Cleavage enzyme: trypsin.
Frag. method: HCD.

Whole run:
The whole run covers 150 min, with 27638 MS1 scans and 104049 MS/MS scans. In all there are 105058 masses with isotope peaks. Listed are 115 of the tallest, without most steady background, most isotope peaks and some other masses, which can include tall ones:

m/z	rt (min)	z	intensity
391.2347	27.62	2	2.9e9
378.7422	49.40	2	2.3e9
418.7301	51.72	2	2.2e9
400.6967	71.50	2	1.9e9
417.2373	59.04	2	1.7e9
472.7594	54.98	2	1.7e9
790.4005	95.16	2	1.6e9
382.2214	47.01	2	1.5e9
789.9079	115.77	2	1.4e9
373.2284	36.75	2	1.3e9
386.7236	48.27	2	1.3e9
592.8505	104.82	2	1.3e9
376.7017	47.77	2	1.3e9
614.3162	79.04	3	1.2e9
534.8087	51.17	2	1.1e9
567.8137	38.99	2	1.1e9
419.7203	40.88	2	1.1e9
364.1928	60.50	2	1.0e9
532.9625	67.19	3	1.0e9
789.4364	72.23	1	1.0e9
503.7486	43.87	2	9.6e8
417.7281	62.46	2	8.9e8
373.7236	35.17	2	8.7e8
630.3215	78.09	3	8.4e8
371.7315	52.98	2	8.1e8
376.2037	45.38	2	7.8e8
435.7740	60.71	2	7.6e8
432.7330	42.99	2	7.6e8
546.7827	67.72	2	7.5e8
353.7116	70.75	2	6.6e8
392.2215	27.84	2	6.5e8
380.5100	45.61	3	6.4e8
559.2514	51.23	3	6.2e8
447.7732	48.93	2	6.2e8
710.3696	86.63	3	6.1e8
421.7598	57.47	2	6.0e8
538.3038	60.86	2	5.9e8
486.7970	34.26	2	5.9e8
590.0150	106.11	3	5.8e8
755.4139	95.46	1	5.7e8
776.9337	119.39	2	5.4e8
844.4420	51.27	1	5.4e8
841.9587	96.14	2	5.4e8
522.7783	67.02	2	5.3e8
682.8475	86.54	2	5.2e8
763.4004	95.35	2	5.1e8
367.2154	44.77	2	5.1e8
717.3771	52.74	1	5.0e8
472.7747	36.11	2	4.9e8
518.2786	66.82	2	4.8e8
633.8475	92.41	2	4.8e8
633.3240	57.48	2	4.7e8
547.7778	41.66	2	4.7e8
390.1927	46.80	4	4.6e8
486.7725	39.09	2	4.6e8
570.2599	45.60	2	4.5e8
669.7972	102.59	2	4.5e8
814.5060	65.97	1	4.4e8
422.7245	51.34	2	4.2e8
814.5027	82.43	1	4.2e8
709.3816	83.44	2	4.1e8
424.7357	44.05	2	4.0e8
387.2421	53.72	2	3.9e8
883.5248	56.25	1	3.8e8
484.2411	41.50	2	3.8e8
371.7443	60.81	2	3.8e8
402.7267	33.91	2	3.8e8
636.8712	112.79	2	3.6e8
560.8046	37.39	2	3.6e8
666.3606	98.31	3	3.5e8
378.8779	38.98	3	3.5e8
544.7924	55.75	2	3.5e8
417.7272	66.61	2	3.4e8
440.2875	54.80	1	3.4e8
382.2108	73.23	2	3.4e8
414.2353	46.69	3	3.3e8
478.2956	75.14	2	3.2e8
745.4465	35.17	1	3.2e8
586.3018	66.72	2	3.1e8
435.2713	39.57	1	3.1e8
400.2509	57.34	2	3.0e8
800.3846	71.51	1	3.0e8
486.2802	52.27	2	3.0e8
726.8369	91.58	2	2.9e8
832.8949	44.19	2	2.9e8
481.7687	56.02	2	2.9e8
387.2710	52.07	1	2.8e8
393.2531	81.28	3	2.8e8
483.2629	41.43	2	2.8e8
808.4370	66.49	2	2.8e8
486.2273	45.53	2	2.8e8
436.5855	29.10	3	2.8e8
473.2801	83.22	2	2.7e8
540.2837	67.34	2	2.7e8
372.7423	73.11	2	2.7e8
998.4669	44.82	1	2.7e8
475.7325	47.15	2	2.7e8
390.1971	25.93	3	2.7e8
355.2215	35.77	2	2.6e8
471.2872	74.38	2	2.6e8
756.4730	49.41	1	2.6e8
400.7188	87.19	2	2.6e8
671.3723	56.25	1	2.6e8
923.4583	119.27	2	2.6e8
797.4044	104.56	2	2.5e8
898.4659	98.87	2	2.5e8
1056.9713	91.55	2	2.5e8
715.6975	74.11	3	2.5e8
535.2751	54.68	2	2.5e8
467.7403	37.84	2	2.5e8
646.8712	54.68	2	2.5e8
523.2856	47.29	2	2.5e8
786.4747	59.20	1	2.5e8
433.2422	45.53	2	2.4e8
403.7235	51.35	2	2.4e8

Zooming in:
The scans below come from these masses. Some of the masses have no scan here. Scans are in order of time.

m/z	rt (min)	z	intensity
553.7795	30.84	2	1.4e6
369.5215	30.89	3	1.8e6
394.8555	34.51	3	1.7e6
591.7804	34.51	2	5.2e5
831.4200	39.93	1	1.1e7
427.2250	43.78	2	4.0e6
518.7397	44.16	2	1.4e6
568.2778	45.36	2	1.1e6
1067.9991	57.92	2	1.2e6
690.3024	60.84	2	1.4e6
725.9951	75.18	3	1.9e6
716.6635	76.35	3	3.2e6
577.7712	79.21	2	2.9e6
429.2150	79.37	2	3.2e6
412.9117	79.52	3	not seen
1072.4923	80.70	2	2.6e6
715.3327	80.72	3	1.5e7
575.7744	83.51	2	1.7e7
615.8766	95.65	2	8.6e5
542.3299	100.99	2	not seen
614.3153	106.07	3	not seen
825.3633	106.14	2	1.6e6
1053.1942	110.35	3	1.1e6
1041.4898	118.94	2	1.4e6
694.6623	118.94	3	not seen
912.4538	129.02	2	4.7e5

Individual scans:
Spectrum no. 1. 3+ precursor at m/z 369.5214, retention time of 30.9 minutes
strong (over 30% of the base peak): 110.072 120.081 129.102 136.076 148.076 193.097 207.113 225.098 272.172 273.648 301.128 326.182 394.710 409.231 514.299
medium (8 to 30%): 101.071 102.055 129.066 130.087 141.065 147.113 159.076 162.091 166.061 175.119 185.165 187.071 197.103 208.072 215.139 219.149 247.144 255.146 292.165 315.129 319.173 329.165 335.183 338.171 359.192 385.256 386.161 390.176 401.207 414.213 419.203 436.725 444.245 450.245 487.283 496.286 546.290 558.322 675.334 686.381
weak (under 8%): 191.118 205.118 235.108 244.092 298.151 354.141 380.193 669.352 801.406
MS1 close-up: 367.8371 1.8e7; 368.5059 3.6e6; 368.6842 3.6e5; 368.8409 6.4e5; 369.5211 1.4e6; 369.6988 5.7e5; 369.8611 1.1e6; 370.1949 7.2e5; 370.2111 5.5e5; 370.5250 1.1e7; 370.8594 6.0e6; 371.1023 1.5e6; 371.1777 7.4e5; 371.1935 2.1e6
Match: SFADQAKPDK (0.99)
Labelled peaks:
Q immonium: 101.071
F immonium: 120.081
y1-H2O: 129.102
y1-NH3: 130.087
y1: 147.113
a2: 207.113
b2: 235.108
int ADQ: 315.129
y6-NH3^2: 335.183
y3: 359.192
y7^2: 401.207
y8^2: 436.725
y4: 487.283
y5: 558.322
y6-NH3: 669.352
y6: 686.381
y7: 801.406

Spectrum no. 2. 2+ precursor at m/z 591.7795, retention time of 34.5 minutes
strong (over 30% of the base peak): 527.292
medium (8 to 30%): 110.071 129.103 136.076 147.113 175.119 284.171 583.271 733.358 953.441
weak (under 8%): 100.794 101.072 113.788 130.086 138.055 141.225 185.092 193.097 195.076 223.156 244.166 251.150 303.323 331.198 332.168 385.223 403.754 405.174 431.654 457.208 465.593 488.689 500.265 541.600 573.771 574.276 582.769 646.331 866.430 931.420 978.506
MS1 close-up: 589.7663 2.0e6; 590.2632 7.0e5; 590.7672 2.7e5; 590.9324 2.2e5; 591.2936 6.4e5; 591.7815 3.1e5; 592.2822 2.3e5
Match: QTGYSFNTHK (0.99)
Labelled peaks:
a1: 101.072
H immonium: 110.071
y1-H2O: 129.103
y1-NH3: 130.086
Y immonium: 136.076
y1: 147.113
y2: 284.171
y3: 385.223
p-H2O^2: 582.769
p-NH3^2: 583.271
y5: 646.331
y6: 733.358
y8: 953.441

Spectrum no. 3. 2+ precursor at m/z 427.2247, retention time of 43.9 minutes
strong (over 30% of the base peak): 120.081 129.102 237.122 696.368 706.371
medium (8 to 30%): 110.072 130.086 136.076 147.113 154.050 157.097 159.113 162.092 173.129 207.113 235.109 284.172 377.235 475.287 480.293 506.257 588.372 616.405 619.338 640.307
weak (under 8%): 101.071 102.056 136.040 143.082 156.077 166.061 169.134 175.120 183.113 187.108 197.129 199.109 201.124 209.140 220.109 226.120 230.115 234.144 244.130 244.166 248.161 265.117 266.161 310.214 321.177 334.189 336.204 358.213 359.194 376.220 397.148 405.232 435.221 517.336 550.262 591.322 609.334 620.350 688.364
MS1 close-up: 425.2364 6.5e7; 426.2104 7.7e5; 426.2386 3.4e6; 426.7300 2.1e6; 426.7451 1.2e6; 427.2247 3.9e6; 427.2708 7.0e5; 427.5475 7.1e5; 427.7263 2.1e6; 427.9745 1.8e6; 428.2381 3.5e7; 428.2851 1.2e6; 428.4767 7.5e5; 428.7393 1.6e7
Match: FSLANSSK (0.99)
Labelled peaks:
F immonium: 120.081
y1-H2O: 129.102
y1-NH3: 130.086
y1: 147.113
a2: 207.113
y2: 234.144
b2: 235.109
y3: 321.177
y4: 435.221
y5: 506.257
y6: 619.338
y7-H2O: 688.364
y7: 706.371

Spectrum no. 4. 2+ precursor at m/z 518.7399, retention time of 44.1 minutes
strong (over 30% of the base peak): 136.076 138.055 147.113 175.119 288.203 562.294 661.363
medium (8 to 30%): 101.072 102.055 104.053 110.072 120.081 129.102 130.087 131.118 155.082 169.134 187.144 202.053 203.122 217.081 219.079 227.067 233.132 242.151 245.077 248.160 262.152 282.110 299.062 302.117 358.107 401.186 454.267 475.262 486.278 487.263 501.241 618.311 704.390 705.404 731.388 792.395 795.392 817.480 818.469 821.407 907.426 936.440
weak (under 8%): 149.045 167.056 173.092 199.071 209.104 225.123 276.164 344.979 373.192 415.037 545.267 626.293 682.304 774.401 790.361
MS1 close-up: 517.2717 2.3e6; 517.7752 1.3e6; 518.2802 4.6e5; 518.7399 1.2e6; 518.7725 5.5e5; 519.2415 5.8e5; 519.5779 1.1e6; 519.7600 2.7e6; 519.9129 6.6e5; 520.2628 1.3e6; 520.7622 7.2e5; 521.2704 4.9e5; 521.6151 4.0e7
Match: EDMVSNVSR (0.99)
Labelled peaks:
a1: 102.055
M immonium: 104.053
y1: 175.119
a2: 217.081
b2-H2O: 227.067
b2: 245.077
y2: 262.152
b3-H2O: 358.107
y4: 475.262
y5-NH3: 545.267
y5: 562.294
y6: 661.363
y8: 907.426

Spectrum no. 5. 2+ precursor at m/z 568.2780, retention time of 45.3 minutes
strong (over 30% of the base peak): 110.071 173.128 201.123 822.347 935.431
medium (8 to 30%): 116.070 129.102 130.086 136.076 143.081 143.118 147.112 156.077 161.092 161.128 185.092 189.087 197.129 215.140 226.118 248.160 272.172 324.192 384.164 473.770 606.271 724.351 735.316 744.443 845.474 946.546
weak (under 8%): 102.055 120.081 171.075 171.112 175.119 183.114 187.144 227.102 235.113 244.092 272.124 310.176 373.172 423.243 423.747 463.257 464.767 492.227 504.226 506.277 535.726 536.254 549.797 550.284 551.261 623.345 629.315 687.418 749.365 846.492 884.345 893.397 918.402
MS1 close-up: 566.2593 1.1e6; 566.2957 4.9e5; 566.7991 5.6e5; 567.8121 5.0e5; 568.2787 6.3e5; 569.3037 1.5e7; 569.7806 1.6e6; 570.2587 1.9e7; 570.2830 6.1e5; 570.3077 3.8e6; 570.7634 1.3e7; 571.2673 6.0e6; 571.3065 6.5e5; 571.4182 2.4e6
Match: SLISENEDTK (0.99)
Labelled peaks:
E immonium: 102.055
y1-H2O: 129.102
y1-NH3: 130.086
y1: 147.112
a2: 173.128
b2-H2O: 183.114
b2: 201.123
int EN: 244.092
y2: 248.160
y4: 492.227
y5: 606.271
y6: 735.316
y7: 822.347
y8-NH3: 918.402
y8: 935.431

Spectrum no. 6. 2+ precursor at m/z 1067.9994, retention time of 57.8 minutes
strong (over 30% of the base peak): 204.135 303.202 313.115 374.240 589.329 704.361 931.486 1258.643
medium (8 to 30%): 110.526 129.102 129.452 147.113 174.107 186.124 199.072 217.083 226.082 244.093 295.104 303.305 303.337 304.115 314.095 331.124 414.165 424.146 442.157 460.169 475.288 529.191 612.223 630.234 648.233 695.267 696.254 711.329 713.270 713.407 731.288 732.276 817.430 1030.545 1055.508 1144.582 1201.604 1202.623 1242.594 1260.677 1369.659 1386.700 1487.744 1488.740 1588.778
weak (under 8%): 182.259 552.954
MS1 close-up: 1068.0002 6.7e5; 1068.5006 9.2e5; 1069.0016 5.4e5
Match: ENSESTTQGGNVNLDNTAVGK (0.99)
Labelled peaks:
y1-H2O: 129.102
y1: 147.113
y2-H2O: 186.124
int SE-H2O: 199.072
y2: 204.135
int SE: 217.083
b2-H2O: 226.082
b2: 244.093
y3: 303.202
int SES: 304.115
b3-H2O: 313.115
b3-NH3: 314.095
b3: 331.124
y4: 374.240
b4-H2O: 442.157
b4: 460.169
y5: 475.288
b5-H2O: 529.191
y6: 589.329
b6-H2O: 630.234
y7: 704.361
b7-H2O: 731.288
b7-NH3: 732.276
y8: 817.430
y9: 931.486
y10: 1030.545
y11: 1144.582
y12: 1201.604
y13: 1258.643
y14-NH3: 1369.659
y14: 1386.700
y15: 1487.744
y15 isotope: 1488.740
y16: 1588.778

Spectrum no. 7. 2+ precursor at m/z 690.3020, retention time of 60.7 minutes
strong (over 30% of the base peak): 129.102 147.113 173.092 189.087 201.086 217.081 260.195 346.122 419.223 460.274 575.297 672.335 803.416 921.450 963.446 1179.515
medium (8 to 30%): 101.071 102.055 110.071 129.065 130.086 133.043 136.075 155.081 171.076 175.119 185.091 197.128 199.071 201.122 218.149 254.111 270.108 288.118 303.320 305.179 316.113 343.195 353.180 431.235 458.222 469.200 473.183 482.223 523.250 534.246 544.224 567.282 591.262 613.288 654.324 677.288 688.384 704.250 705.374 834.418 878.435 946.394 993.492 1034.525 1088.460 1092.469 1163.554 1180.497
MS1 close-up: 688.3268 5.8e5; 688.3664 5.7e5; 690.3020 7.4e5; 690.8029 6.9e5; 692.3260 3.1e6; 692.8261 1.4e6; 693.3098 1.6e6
Match: AESEC[+57.0215]DLDAEIK (0.99)
Labelled peaks:
E immonium: 102.055
y1-H2O: 129.102
y1-NH3: 130.086
C(cam) immonium: 133.043
y1: 147.113
a2: 173.092
b2: 201.086
y2: 260.195
b3-H2O: 270.108
b3: 288.118
int DAE: 316.113
int ESE: 346.122
y4: 460.274
y8^2: 482.223
y5: 575.297
y6: 688.384
y7: 803.416
y8: 963.446
y9: 1092.469
y10: 1179.515

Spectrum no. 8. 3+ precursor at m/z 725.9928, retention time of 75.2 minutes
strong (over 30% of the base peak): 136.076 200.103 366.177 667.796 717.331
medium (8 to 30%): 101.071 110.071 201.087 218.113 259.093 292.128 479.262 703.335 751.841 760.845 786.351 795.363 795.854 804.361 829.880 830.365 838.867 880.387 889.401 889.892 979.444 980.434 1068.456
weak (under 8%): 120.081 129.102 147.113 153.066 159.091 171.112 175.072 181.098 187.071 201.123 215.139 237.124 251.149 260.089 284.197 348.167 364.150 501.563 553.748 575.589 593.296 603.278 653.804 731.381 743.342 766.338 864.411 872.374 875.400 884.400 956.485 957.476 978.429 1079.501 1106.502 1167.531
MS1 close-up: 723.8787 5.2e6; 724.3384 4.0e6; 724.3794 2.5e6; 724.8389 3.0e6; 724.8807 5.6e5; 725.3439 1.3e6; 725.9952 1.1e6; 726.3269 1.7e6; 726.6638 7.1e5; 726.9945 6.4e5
Match: DIHINW[+31.9898]TGHGGNVSSSTYQA (0.35)
Labelled peaks:
Q immonium: 101.071
H immonium: 110.071
Y immonium: 136.076
W immonium: 159.091
int SS: 175.072
y2-H2O: 200.103
y2-NH3: 201.087
a2: 201.123
y2: 218.113
int IH: 251.149
int YQ: 292.128
b3-H2O: 348.167
y3-NH3: 364.150
b3: 366.177
b4: 479.262
b9^2: 553.748
b5: 593.296
b12^2: 667.796
b13^2: 717.331
b14-H2O^2: 751.841
b14^2: 760.845
b15-H2O^2: 795.363
b15-NH3^2: 795.854
b15^2: 804.361
b16-H2O^2: 838.867
b17-H2O^2: 889.401
b17-NH3^2: 889.892
b9: 1106.502

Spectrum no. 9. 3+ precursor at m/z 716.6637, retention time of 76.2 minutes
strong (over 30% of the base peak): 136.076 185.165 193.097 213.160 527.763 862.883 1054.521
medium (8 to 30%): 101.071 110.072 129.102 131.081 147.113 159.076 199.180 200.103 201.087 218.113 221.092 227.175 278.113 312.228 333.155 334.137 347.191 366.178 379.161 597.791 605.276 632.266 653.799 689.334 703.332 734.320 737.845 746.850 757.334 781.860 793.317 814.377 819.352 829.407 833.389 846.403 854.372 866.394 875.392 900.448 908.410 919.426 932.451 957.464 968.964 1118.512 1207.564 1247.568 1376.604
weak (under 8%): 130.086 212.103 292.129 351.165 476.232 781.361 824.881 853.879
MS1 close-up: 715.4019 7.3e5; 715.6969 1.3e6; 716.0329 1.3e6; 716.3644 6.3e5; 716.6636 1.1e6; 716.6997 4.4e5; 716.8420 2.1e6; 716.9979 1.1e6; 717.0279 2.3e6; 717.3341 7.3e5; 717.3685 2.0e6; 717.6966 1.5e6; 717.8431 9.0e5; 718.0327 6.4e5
Match: DIHINW[+3.9949]TGHGGNVSSSTYQA (0.30)
Labelled peaks:
Q immonium: 101.071
H immonium: 110.072
Y immonium: 136.076
y2-H2O: 200.103
y2-NH3: 201.087
y2: 218.113
b3: 366.178
b12^2: 653.799
b13^2: 703.332
b14-H2O^2: 737.845
b14^2: 746.850
b15-H2O^2: 781.361
b15-NH3^2: 781.860
b16-H2O^2: 824.881
b17-H2O^2: 875.392
b10-NH3: 1118.512

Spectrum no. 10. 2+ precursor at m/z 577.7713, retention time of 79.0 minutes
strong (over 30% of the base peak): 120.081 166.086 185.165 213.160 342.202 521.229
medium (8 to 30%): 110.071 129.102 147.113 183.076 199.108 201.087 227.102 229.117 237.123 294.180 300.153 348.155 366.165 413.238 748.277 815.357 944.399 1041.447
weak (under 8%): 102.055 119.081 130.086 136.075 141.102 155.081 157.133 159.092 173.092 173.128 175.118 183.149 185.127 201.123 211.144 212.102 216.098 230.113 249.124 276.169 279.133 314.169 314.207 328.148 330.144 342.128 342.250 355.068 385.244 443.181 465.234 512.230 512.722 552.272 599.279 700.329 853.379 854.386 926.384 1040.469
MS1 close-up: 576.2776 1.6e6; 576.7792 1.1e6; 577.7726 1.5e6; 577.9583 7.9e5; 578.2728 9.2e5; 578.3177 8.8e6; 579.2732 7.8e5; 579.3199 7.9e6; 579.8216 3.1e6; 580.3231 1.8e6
Match: IPEDTW[+3.9949]DFK (0.90)
Labelled peaks:
E immonium: 102.055
F immonium: 120.081
y1-H2O: 129.102
y1-NH3: 130.086
y1: 147.113
W immonium: 159.092
a2: 183.149
b2: 211.144
y2-H2O: 276.169
y2: 294.180
int PED: 342.128
y8^2: 521.229
y4: 599.279
y5: 700.329
int PEDTW[+3.9949]D: 748.277
y6: 815.357
y7-H2O: 926.384
y7: 944.399
y8: 1041.447

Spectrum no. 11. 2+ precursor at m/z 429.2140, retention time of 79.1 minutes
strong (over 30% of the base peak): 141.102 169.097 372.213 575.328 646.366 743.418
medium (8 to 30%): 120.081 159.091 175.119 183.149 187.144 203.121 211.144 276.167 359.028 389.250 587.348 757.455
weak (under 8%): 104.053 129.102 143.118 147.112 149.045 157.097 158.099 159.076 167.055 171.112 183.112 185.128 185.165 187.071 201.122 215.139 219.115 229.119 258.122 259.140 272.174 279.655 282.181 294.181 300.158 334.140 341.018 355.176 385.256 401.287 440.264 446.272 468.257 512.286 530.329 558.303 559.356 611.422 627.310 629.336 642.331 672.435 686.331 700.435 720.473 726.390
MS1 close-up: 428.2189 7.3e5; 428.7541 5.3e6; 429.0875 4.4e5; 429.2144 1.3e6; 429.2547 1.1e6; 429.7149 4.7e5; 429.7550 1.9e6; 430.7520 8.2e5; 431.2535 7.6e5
Match: MVDAFFK (0.85)
Labelled peaks:
M immonium: 104.053
F immonium: 120.081
y1-H2O: 129.102
y1: 147.112
a2: 203.121
y2: 294.181
y4: 512.286
y5: 627.310

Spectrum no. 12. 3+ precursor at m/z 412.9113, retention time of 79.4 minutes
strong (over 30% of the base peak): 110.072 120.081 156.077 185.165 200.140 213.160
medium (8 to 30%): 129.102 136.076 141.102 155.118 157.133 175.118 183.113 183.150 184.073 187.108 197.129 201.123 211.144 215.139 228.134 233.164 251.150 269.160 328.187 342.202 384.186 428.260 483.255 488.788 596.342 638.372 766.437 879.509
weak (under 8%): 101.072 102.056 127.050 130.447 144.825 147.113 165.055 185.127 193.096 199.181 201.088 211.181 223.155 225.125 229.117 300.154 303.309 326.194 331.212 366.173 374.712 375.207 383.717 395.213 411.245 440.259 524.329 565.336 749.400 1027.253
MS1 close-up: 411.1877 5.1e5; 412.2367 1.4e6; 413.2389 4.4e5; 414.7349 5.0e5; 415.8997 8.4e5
Match: IN[+0.9840]IPIDVLPNK (0.25)
Labelled peaks:
y1-H2O: 129.102
y1: 147.113
a2: 201.123
b2: 229.117
b3: 342.202
b7-NH3: 749.400
b7: 766.437
b8: 879.509

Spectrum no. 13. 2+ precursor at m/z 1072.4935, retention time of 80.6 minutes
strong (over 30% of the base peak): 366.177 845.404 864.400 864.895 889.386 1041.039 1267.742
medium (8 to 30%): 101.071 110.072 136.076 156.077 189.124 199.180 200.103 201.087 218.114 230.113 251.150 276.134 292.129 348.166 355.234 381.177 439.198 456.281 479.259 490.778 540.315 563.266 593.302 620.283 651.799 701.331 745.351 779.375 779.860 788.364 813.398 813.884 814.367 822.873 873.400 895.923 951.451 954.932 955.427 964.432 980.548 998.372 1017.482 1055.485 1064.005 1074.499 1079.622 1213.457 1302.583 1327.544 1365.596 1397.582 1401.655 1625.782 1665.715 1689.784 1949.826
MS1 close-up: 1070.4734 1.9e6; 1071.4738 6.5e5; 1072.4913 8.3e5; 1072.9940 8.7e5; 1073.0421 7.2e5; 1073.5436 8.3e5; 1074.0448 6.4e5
Match: DIHINWTGHGGNVSSSTYQA (0.99)
Labelled peaks:
Q immonium: 101.071
H immonium: 110.072
Y immonium: 136.076
y2-H2O: 200.103
y2-NH3: 201.087
y2: 218.114
b3-H2O: 348.166
b3: 366.177
y3: 381.177
b4: 479.259
b5: 593.302
b12^2: 651.799
b13^2: 701.331
b6: 779.375
b15-NH3^2: 779.860
b15^2: 788.364
b16-H2O^2: 822.873
b17-H2O^2: 873.400
b18-H2O^2: 954.932
b18-NH3^2: 955.427
b9: 1074.499
b12: 1302.583
y14: 1365.596
b13: 1401.655
y16: 1665.715
Probably co-isolated: LLQTPIDM[+15.9949]SLKPNDAESEK, 2+, precursor 1073.05. Ions: b3 355.234, b4 456.281, y5 563.266, y8 889.386, y9 1017.482, y15 1689.784

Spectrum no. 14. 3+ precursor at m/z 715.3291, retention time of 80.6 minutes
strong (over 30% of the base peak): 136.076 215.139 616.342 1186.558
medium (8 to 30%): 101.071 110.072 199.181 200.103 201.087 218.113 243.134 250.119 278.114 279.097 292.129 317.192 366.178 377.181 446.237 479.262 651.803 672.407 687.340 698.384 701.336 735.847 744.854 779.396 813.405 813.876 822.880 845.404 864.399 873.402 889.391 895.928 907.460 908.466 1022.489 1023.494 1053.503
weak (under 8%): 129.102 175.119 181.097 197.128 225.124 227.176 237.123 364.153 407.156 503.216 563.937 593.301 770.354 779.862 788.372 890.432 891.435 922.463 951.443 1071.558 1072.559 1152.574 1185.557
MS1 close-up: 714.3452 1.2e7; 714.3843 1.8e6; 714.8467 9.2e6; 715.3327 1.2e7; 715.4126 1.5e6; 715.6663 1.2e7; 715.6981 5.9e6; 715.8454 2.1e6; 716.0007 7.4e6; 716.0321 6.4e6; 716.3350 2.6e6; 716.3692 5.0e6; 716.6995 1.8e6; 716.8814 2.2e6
The same neutral mass as scan 13, in a different charge state and at about the same time. The peaks in common include that scan's b3, b4, b5, b12^2, b13^2, b15^2 and y2.
Match: DIHINWTGHGGNVSSSTYQA (0.90)
Labelled peaks:
Q immonium: 101.071
H immonium: 110.072
Y immonium: 136.076
y2-H2O: 200.103
y2-NH3: 201.087
y2: 218.113
y3-NH3: 364.153
b3: 366.178
b4: 479.262
b5: 593.301
b12^2: 651.803
b13^2: 701.336
b14-H2O^2: 735.847
b14^2: 744.854
b15-NH3^2: 779.862
b15^2: 788.372
b16-H2O^2: 822.880
b17-H2O^2: 873.402

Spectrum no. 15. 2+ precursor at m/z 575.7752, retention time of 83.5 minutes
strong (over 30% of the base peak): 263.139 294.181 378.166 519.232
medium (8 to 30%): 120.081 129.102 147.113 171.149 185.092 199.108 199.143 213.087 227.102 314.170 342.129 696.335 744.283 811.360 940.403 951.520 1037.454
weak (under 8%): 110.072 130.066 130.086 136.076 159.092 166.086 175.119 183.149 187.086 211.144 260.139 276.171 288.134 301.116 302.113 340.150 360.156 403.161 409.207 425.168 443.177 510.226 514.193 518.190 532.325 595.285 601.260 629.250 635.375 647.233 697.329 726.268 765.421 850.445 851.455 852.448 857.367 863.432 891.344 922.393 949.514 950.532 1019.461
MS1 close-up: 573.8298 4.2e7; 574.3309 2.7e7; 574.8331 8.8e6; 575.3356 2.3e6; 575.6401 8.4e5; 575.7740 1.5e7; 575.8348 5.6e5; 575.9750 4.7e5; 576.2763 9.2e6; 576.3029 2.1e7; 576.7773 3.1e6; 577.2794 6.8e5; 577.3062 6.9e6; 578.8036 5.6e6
Against scan 10, this peptide measures about 3.99 Da lighter. Shared peaks include that scan's b2, y1 and y2. Moved by the same mass: scan 10's y4 to 595.285, y5 to 696.335, y6 to 811.360, y7 to 940.403, y8 to 1037.454.
Match: IPEDTWDFK (0.99)
Labelled peaks:
F immonium: 120.081
y1-H2O: 129.102
y1-NH3: 130.086
y1: 147.113
W immonium: 159.092
a2: 183.149
int PE-CO: 199.108
b2: 211.144
int PE: 227.102
int TW-CO: 260.139
y2-H2O: 276.171
int TW: 288.134
y2: 294.181
int WD: 302.113
int PED: 342.129
int DTW: 403.161
y3: 409.207
int PEDT: 443.177
y8-H2O^2: 510.226
int DTWD: 518.190
y8^2: 519.232
y4: 595.285
y5: 696.335
int PEDTWD: 744.283
y6: 811.360
b7: 857.367
y7-H2O: 922.393
y7: 940.403
y8: 1037.454

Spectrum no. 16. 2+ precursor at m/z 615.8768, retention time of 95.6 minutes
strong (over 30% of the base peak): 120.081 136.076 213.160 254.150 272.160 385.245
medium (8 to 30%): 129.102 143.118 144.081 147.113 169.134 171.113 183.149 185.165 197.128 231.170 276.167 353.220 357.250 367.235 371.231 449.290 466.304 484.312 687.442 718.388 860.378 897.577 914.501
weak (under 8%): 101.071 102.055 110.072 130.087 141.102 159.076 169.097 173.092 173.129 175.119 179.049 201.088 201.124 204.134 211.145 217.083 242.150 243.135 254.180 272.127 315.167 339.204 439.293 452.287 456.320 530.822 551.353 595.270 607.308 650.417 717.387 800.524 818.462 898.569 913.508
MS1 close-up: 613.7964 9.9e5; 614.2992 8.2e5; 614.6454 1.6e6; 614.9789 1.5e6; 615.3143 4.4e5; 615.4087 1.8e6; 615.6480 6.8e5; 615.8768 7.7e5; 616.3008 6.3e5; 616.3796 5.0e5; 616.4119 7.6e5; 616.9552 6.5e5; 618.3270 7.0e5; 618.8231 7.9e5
Match: VAYPIQLVVTK (0.85)
Labelled peaks:
Q immonium: 101.071
y1-H2O: 129.102
y1-NH3: 130.087
Y immonium: 136.076
a2: 143.118
y1: 147.113
b2: 171.113
int PIQ: 339.204
y8^2: 449.290
int PIQL: 452.287
y9^2: 530.822
int PIQLV: 551.353
y6: 687.442
y7: 800.524
y8: 897.577

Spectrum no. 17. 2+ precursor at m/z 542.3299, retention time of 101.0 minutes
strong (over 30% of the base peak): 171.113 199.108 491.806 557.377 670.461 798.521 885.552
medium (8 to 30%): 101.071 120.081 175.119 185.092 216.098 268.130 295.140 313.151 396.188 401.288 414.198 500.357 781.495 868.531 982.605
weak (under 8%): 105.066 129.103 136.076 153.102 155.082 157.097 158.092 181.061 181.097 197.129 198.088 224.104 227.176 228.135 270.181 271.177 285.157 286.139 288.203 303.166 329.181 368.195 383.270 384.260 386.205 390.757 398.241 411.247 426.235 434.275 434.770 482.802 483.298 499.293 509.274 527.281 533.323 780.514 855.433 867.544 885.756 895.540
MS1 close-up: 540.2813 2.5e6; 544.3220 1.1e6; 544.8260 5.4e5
Match: TPSQIGVILR (0.50); else TPSQIGVLLR (0.50)
Mass alone cannot separate the I and L versions.
Labelled peaks for the leading candidate:
Q immonium: 101.071
int GV-CO: 129.103
int GV: 157.097
y1-NH3: 158.092
a2: 171.113
y1: 175.119
b2-H2O: 181.097
int PS: 185.092
int SQ-H2O: 198.088
b2: 199.108
int SQ: 216.098
int IL: 227.176
b3-H2O: 268.130
int IGV: 270.181
y2-NH3: 271.177
b3: 286.139
y2: 288.203
int PSQ-H2O: 295.140
int PSQ: 313.151
int SQI: 329.181
y3-NH3: 384.260
a4: 386.205
b4-H2O: 396.188
int QIGV: 398.241
y3: 401.288
b4: 414.198
int PSQI: 426.235
y8-H2O^2: 434.275
y8-NH3^2: 434.770
y9-H2O^2: 482.802
y9^2: 491.806
y4: 500.357
b5-H2O: 509.274
b5: 527.281
p-H2O^2: 533.323
y5: 557.377
y6: 670.461
y7-NH3: 781.495
y7: 798.521
y8-H2O: 867.544
y8-NH3: 868.531
y8: 885.552
y9: 982.605

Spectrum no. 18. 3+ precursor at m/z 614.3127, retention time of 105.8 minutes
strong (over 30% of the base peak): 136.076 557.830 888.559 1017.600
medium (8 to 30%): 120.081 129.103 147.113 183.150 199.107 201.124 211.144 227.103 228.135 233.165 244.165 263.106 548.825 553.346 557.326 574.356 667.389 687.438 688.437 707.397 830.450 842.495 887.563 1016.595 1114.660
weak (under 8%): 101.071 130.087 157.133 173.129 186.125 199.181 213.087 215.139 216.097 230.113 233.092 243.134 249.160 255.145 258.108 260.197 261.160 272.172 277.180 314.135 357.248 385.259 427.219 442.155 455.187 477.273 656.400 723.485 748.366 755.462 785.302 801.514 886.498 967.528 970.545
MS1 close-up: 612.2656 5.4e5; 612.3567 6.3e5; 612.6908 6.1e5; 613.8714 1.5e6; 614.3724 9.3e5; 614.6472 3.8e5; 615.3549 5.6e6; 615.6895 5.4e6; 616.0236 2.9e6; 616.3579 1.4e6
Match: QTNDYYILYNPALPR (0.99)
Labelled peaks:
a1: 101.071
Y immonium: 136.076
b2-NH3: 213.087
b2: 230.113
y2-NH3: 255.145
y2: 272.172
y5^2: 277.180
y3: 385.259
b4-NH3: 442.155
y5: 553.346
y6: 667.389
b6: 785.302
y7: 830.450
Probably co-isolated: IPESLINSLIK, 2+, precursor 613.87. Ions: y1 147.113, b2 211.144, y2 260.197, b4 427.219, y5 574.356, y6 687.438, y9 1016.595

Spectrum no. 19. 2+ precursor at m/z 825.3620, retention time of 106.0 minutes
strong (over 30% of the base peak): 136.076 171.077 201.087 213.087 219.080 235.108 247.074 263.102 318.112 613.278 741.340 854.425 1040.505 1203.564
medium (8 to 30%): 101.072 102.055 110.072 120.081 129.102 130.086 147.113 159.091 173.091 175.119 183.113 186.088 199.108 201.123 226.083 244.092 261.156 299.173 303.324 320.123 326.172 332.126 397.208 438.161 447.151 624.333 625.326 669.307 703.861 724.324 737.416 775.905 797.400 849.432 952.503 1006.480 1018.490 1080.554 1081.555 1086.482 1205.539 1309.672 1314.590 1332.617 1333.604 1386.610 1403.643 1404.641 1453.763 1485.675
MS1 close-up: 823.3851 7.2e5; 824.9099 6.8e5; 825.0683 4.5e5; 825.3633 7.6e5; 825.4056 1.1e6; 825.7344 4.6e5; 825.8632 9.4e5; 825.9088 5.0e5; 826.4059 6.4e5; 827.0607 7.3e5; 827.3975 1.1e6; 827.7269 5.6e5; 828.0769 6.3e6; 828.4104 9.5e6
Match: DMAEYWLQSESYK (0.99)
Labelled peaks:
Q immonium: 101.072
E immonium: 102.055
y1-H2O: 129.102
y1-NH3: 130.086
Y immonium: 136.076
y1: 147.113
W immonium: 159.091
int AE-CO: 173.091
int AE: 201.087
a2: 219.080
b2: 247.074
b3: 318.112
int MAE: 332.126
y3: 397.208
b4: 447.151
y5: 613.278
y6: 741.340
y7: 854.425
y8: 1040.505
y9: 1203.564
y10-H2O: 1314.590
y10: 1332.617
y11-NH3: 1386.610
y11: 1403.643
y11 isotope: 1404.641

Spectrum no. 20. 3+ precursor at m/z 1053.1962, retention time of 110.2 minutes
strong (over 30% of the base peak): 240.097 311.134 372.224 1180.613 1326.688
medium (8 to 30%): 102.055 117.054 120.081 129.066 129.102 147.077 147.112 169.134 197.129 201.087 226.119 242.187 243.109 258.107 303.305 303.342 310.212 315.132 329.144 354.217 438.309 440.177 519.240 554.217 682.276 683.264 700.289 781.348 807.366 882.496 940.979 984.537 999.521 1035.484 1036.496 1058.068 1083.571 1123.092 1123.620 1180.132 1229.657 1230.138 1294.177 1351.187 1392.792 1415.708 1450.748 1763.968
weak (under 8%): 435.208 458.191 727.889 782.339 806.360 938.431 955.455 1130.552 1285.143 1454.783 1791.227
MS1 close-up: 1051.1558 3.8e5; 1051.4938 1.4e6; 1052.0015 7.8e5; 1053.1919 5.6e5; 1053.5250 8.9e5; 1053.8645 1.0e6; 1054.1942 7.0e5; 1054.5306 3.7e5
Match: EQAENQVDEFGFPVLKPVMNQSNALPQK (0.99)
Labelled peaks:
a1: 102.055
F immonium: 120.081
y1-H2O: 129.102
y1: 147.112
int PV-CO: 169.134
int PV: 197.129
int AE: 201.087
int PQ: 226.119
b2-H2O: 240.097
int LK: 242.187
int NQ: 243.109
b2: 258.107
int PVL: 310.212
b3-H2O: 311.134
int AEN: 315.132
b3: 329.144
y3: 372.224
int PVLK: 438.309
b4-H2O: 440.177
b4: 458.191
b5-H2O: 554.217
b6-H2O: 682.276
b6-NH3: 683.264
b6: 700.289
y13^2: 727.889
b7-H2O: 781.348
b7-NH3: 782.339
y16^2: 882.496
y18^2: 984.537
y9: 999.521
y19^2: 1058.068
y10: 1130.552
y21^2: 1180.132
y22^2: 1229.657
y23-NH3^2: 1285.143
y12: 1326.688
y26^2: 1450.748
y13: 1454.783
y16: 1763.968

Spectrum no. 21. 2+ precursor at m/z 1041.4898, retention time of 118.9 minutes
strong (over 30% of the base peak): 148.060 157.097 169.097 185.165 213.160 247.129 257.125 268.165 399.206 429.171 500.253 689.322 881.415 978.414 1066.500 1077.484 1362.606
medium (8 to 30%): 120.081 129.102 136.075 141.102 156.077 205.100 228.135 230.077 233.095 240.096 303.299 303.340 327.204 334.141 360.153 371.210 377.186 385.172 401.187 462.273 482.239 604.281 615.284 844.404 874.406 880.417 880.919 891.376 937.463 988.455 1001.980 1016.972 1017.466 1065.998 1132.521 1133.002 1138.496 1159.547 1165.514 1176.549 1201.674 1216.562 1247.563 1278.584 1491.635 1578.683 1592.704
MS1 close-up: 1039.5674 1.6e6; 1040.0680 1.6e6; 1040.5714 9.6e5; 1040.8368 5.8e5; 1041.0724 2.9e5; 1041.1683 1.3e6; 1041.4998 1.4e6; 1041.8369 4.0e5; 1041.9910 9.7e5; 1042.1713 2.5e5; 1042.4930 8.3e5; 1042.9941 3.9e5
Match: GVLGYTEDAVVSSDFLGDTH (0.99)
Labelled peaks:
F immonium: 120.081
a2: 129.102
Y immonium: 136.075
y1: 156.077
b2: 157.097
y2: 257.125
b4: 327.204
y4: 429.171
y12-H2O^2: 615.284
y6: 689.322
y8: 891.376
y9: 978.414
y10: 1077.484
y11: 1176.549
y13: 1362.606
y15: 1592.704

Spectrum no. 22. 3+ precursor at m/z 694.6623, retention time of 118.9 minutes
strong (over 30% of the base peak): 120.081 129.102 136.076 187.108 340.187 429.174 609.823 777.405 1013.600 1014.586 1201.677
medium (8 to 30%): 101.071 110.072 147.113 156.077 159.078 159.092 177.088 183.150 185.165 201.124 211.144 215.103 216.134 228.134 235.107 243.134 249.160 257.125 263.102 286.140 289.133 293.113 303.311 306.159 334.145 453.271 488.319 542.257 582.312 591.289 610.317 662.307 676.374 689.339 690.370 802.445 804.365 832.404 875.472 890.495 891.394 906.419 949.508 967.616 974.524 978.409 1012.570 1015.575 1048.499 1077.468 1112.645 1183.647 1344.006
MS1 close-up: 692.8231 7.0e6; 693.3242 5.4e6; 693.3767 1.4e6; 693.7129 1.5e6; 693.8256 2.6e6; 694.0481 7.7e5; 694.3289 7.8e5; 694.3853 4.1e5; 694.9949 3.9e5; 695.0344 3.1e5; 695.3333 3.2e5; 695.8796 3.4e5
The same neutral mass as scan 21, at another charge and at about the same time. Shared peaks include that scan's y1, y2, y4, y8, y9 and y10.
Match: GVLGYTEDAVVSSDFLGDTH (0.90)
Labelled peaks:
H immonium: 110.072
F immonium: 120.081
a2: 129.102
Y immonium: 136.076
y1: 156.077
y2: 257.125
int DAV: 286.140
y4: 429.174
y5: 542.257
y7: 804.365
y8: 891.394
b9: 906.419
y9: 978.409
y10: 1077.468

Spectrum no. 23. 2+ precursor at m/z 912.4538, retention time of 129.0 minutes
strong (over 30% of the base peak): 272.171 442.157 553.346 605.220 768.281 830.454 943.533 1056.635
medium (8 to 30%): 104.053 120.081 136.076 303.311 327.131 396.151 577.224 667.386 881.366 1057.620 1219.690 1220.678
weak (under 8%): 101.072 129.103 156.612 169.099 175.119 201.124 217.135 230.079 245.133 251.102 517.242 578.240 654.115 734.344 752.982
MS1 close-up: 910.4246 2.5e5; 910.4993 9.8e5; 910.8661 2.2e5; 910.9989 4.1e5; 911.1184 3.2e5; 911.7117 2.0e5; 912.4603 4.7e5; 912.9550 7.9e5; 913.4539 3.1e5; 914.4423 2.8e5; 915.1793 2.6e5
Relative to scan 18, this peptide measures about 17.02 Da lighter. Recurring here: scan 18's y2, y5, y6 and y7. Moved by the same mass: scan 18's b6 to 768.281.
Match: [-17.0265]-QTNDYYILYNPALPR (0.99)
Labelled peaks:
Q immonium: 101.072
Y immonium: 136.076
int PA: 169.099
y1: 175.119
int ND: 230.079
y2: 272.171
b3: 327.131
b4: 442.157
y5: 553.346
a5: 577.224
b5: 605.220
y6: 667.386
b6: 768.281
y7: 830.454
b7: 881.366
y8: 943.533
y10: 1219.690

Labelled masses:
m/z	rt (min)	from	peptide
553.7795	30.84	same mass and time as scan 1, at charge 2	SFADQAKPDK
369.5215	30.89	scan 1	SFADQAKPDK
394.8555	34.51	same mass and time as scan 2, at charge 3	QTGYSFNTHK
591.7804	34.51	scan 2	QTGYSFNTHK
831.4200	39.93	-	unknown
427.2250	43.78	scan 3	FSLANSSK
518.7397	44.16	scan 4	EDMVSNVSR
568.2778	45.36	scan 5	SLISENEDTK
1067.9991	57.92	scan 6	ENSESTTQGGNVNLDNTAVGK
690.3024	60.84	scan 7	AESEC[+57.0215]DLDAEIK
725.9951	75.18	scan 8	DIHINW[+31.9898]TGHGGNVSSSTYQA (only a guess)
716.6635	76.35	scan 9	DIHINW[+3.9949]TGHGGNVSSSTYQA (only a guess)
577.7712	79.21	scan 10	IPEDTW[+3.9949]DFK
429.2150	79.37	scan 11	MVDAFFK
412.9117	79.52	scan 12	IN[+0.9840]IPIDVLPNK (only a guess)
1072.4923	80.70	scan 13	DIHINWTGHGGNVSSSTYQA
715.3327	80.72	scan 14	DIHINWTGHGGNVSSSTYQA
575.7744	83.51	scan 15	IPEDTWDFK
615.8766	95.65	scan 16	VAYPIQLVVTK
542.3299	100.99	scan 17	TPSQIGVILR (I or L uncertain)
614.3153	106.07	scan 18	QTNDYYILYNPALPR
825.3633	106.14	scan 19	DMAEYWLQSESYK
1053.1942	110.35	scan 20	EQAENQVDEFGFPVLKPVMNQSNALPQK
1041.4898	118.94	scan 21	GVLGYTEDAVVSSDFLGDTH
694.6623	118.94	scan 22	GVLGYTEDAVVSSDFLGDTH
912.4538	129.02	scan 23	[-17.0265]-QTNDYYILYNPALPR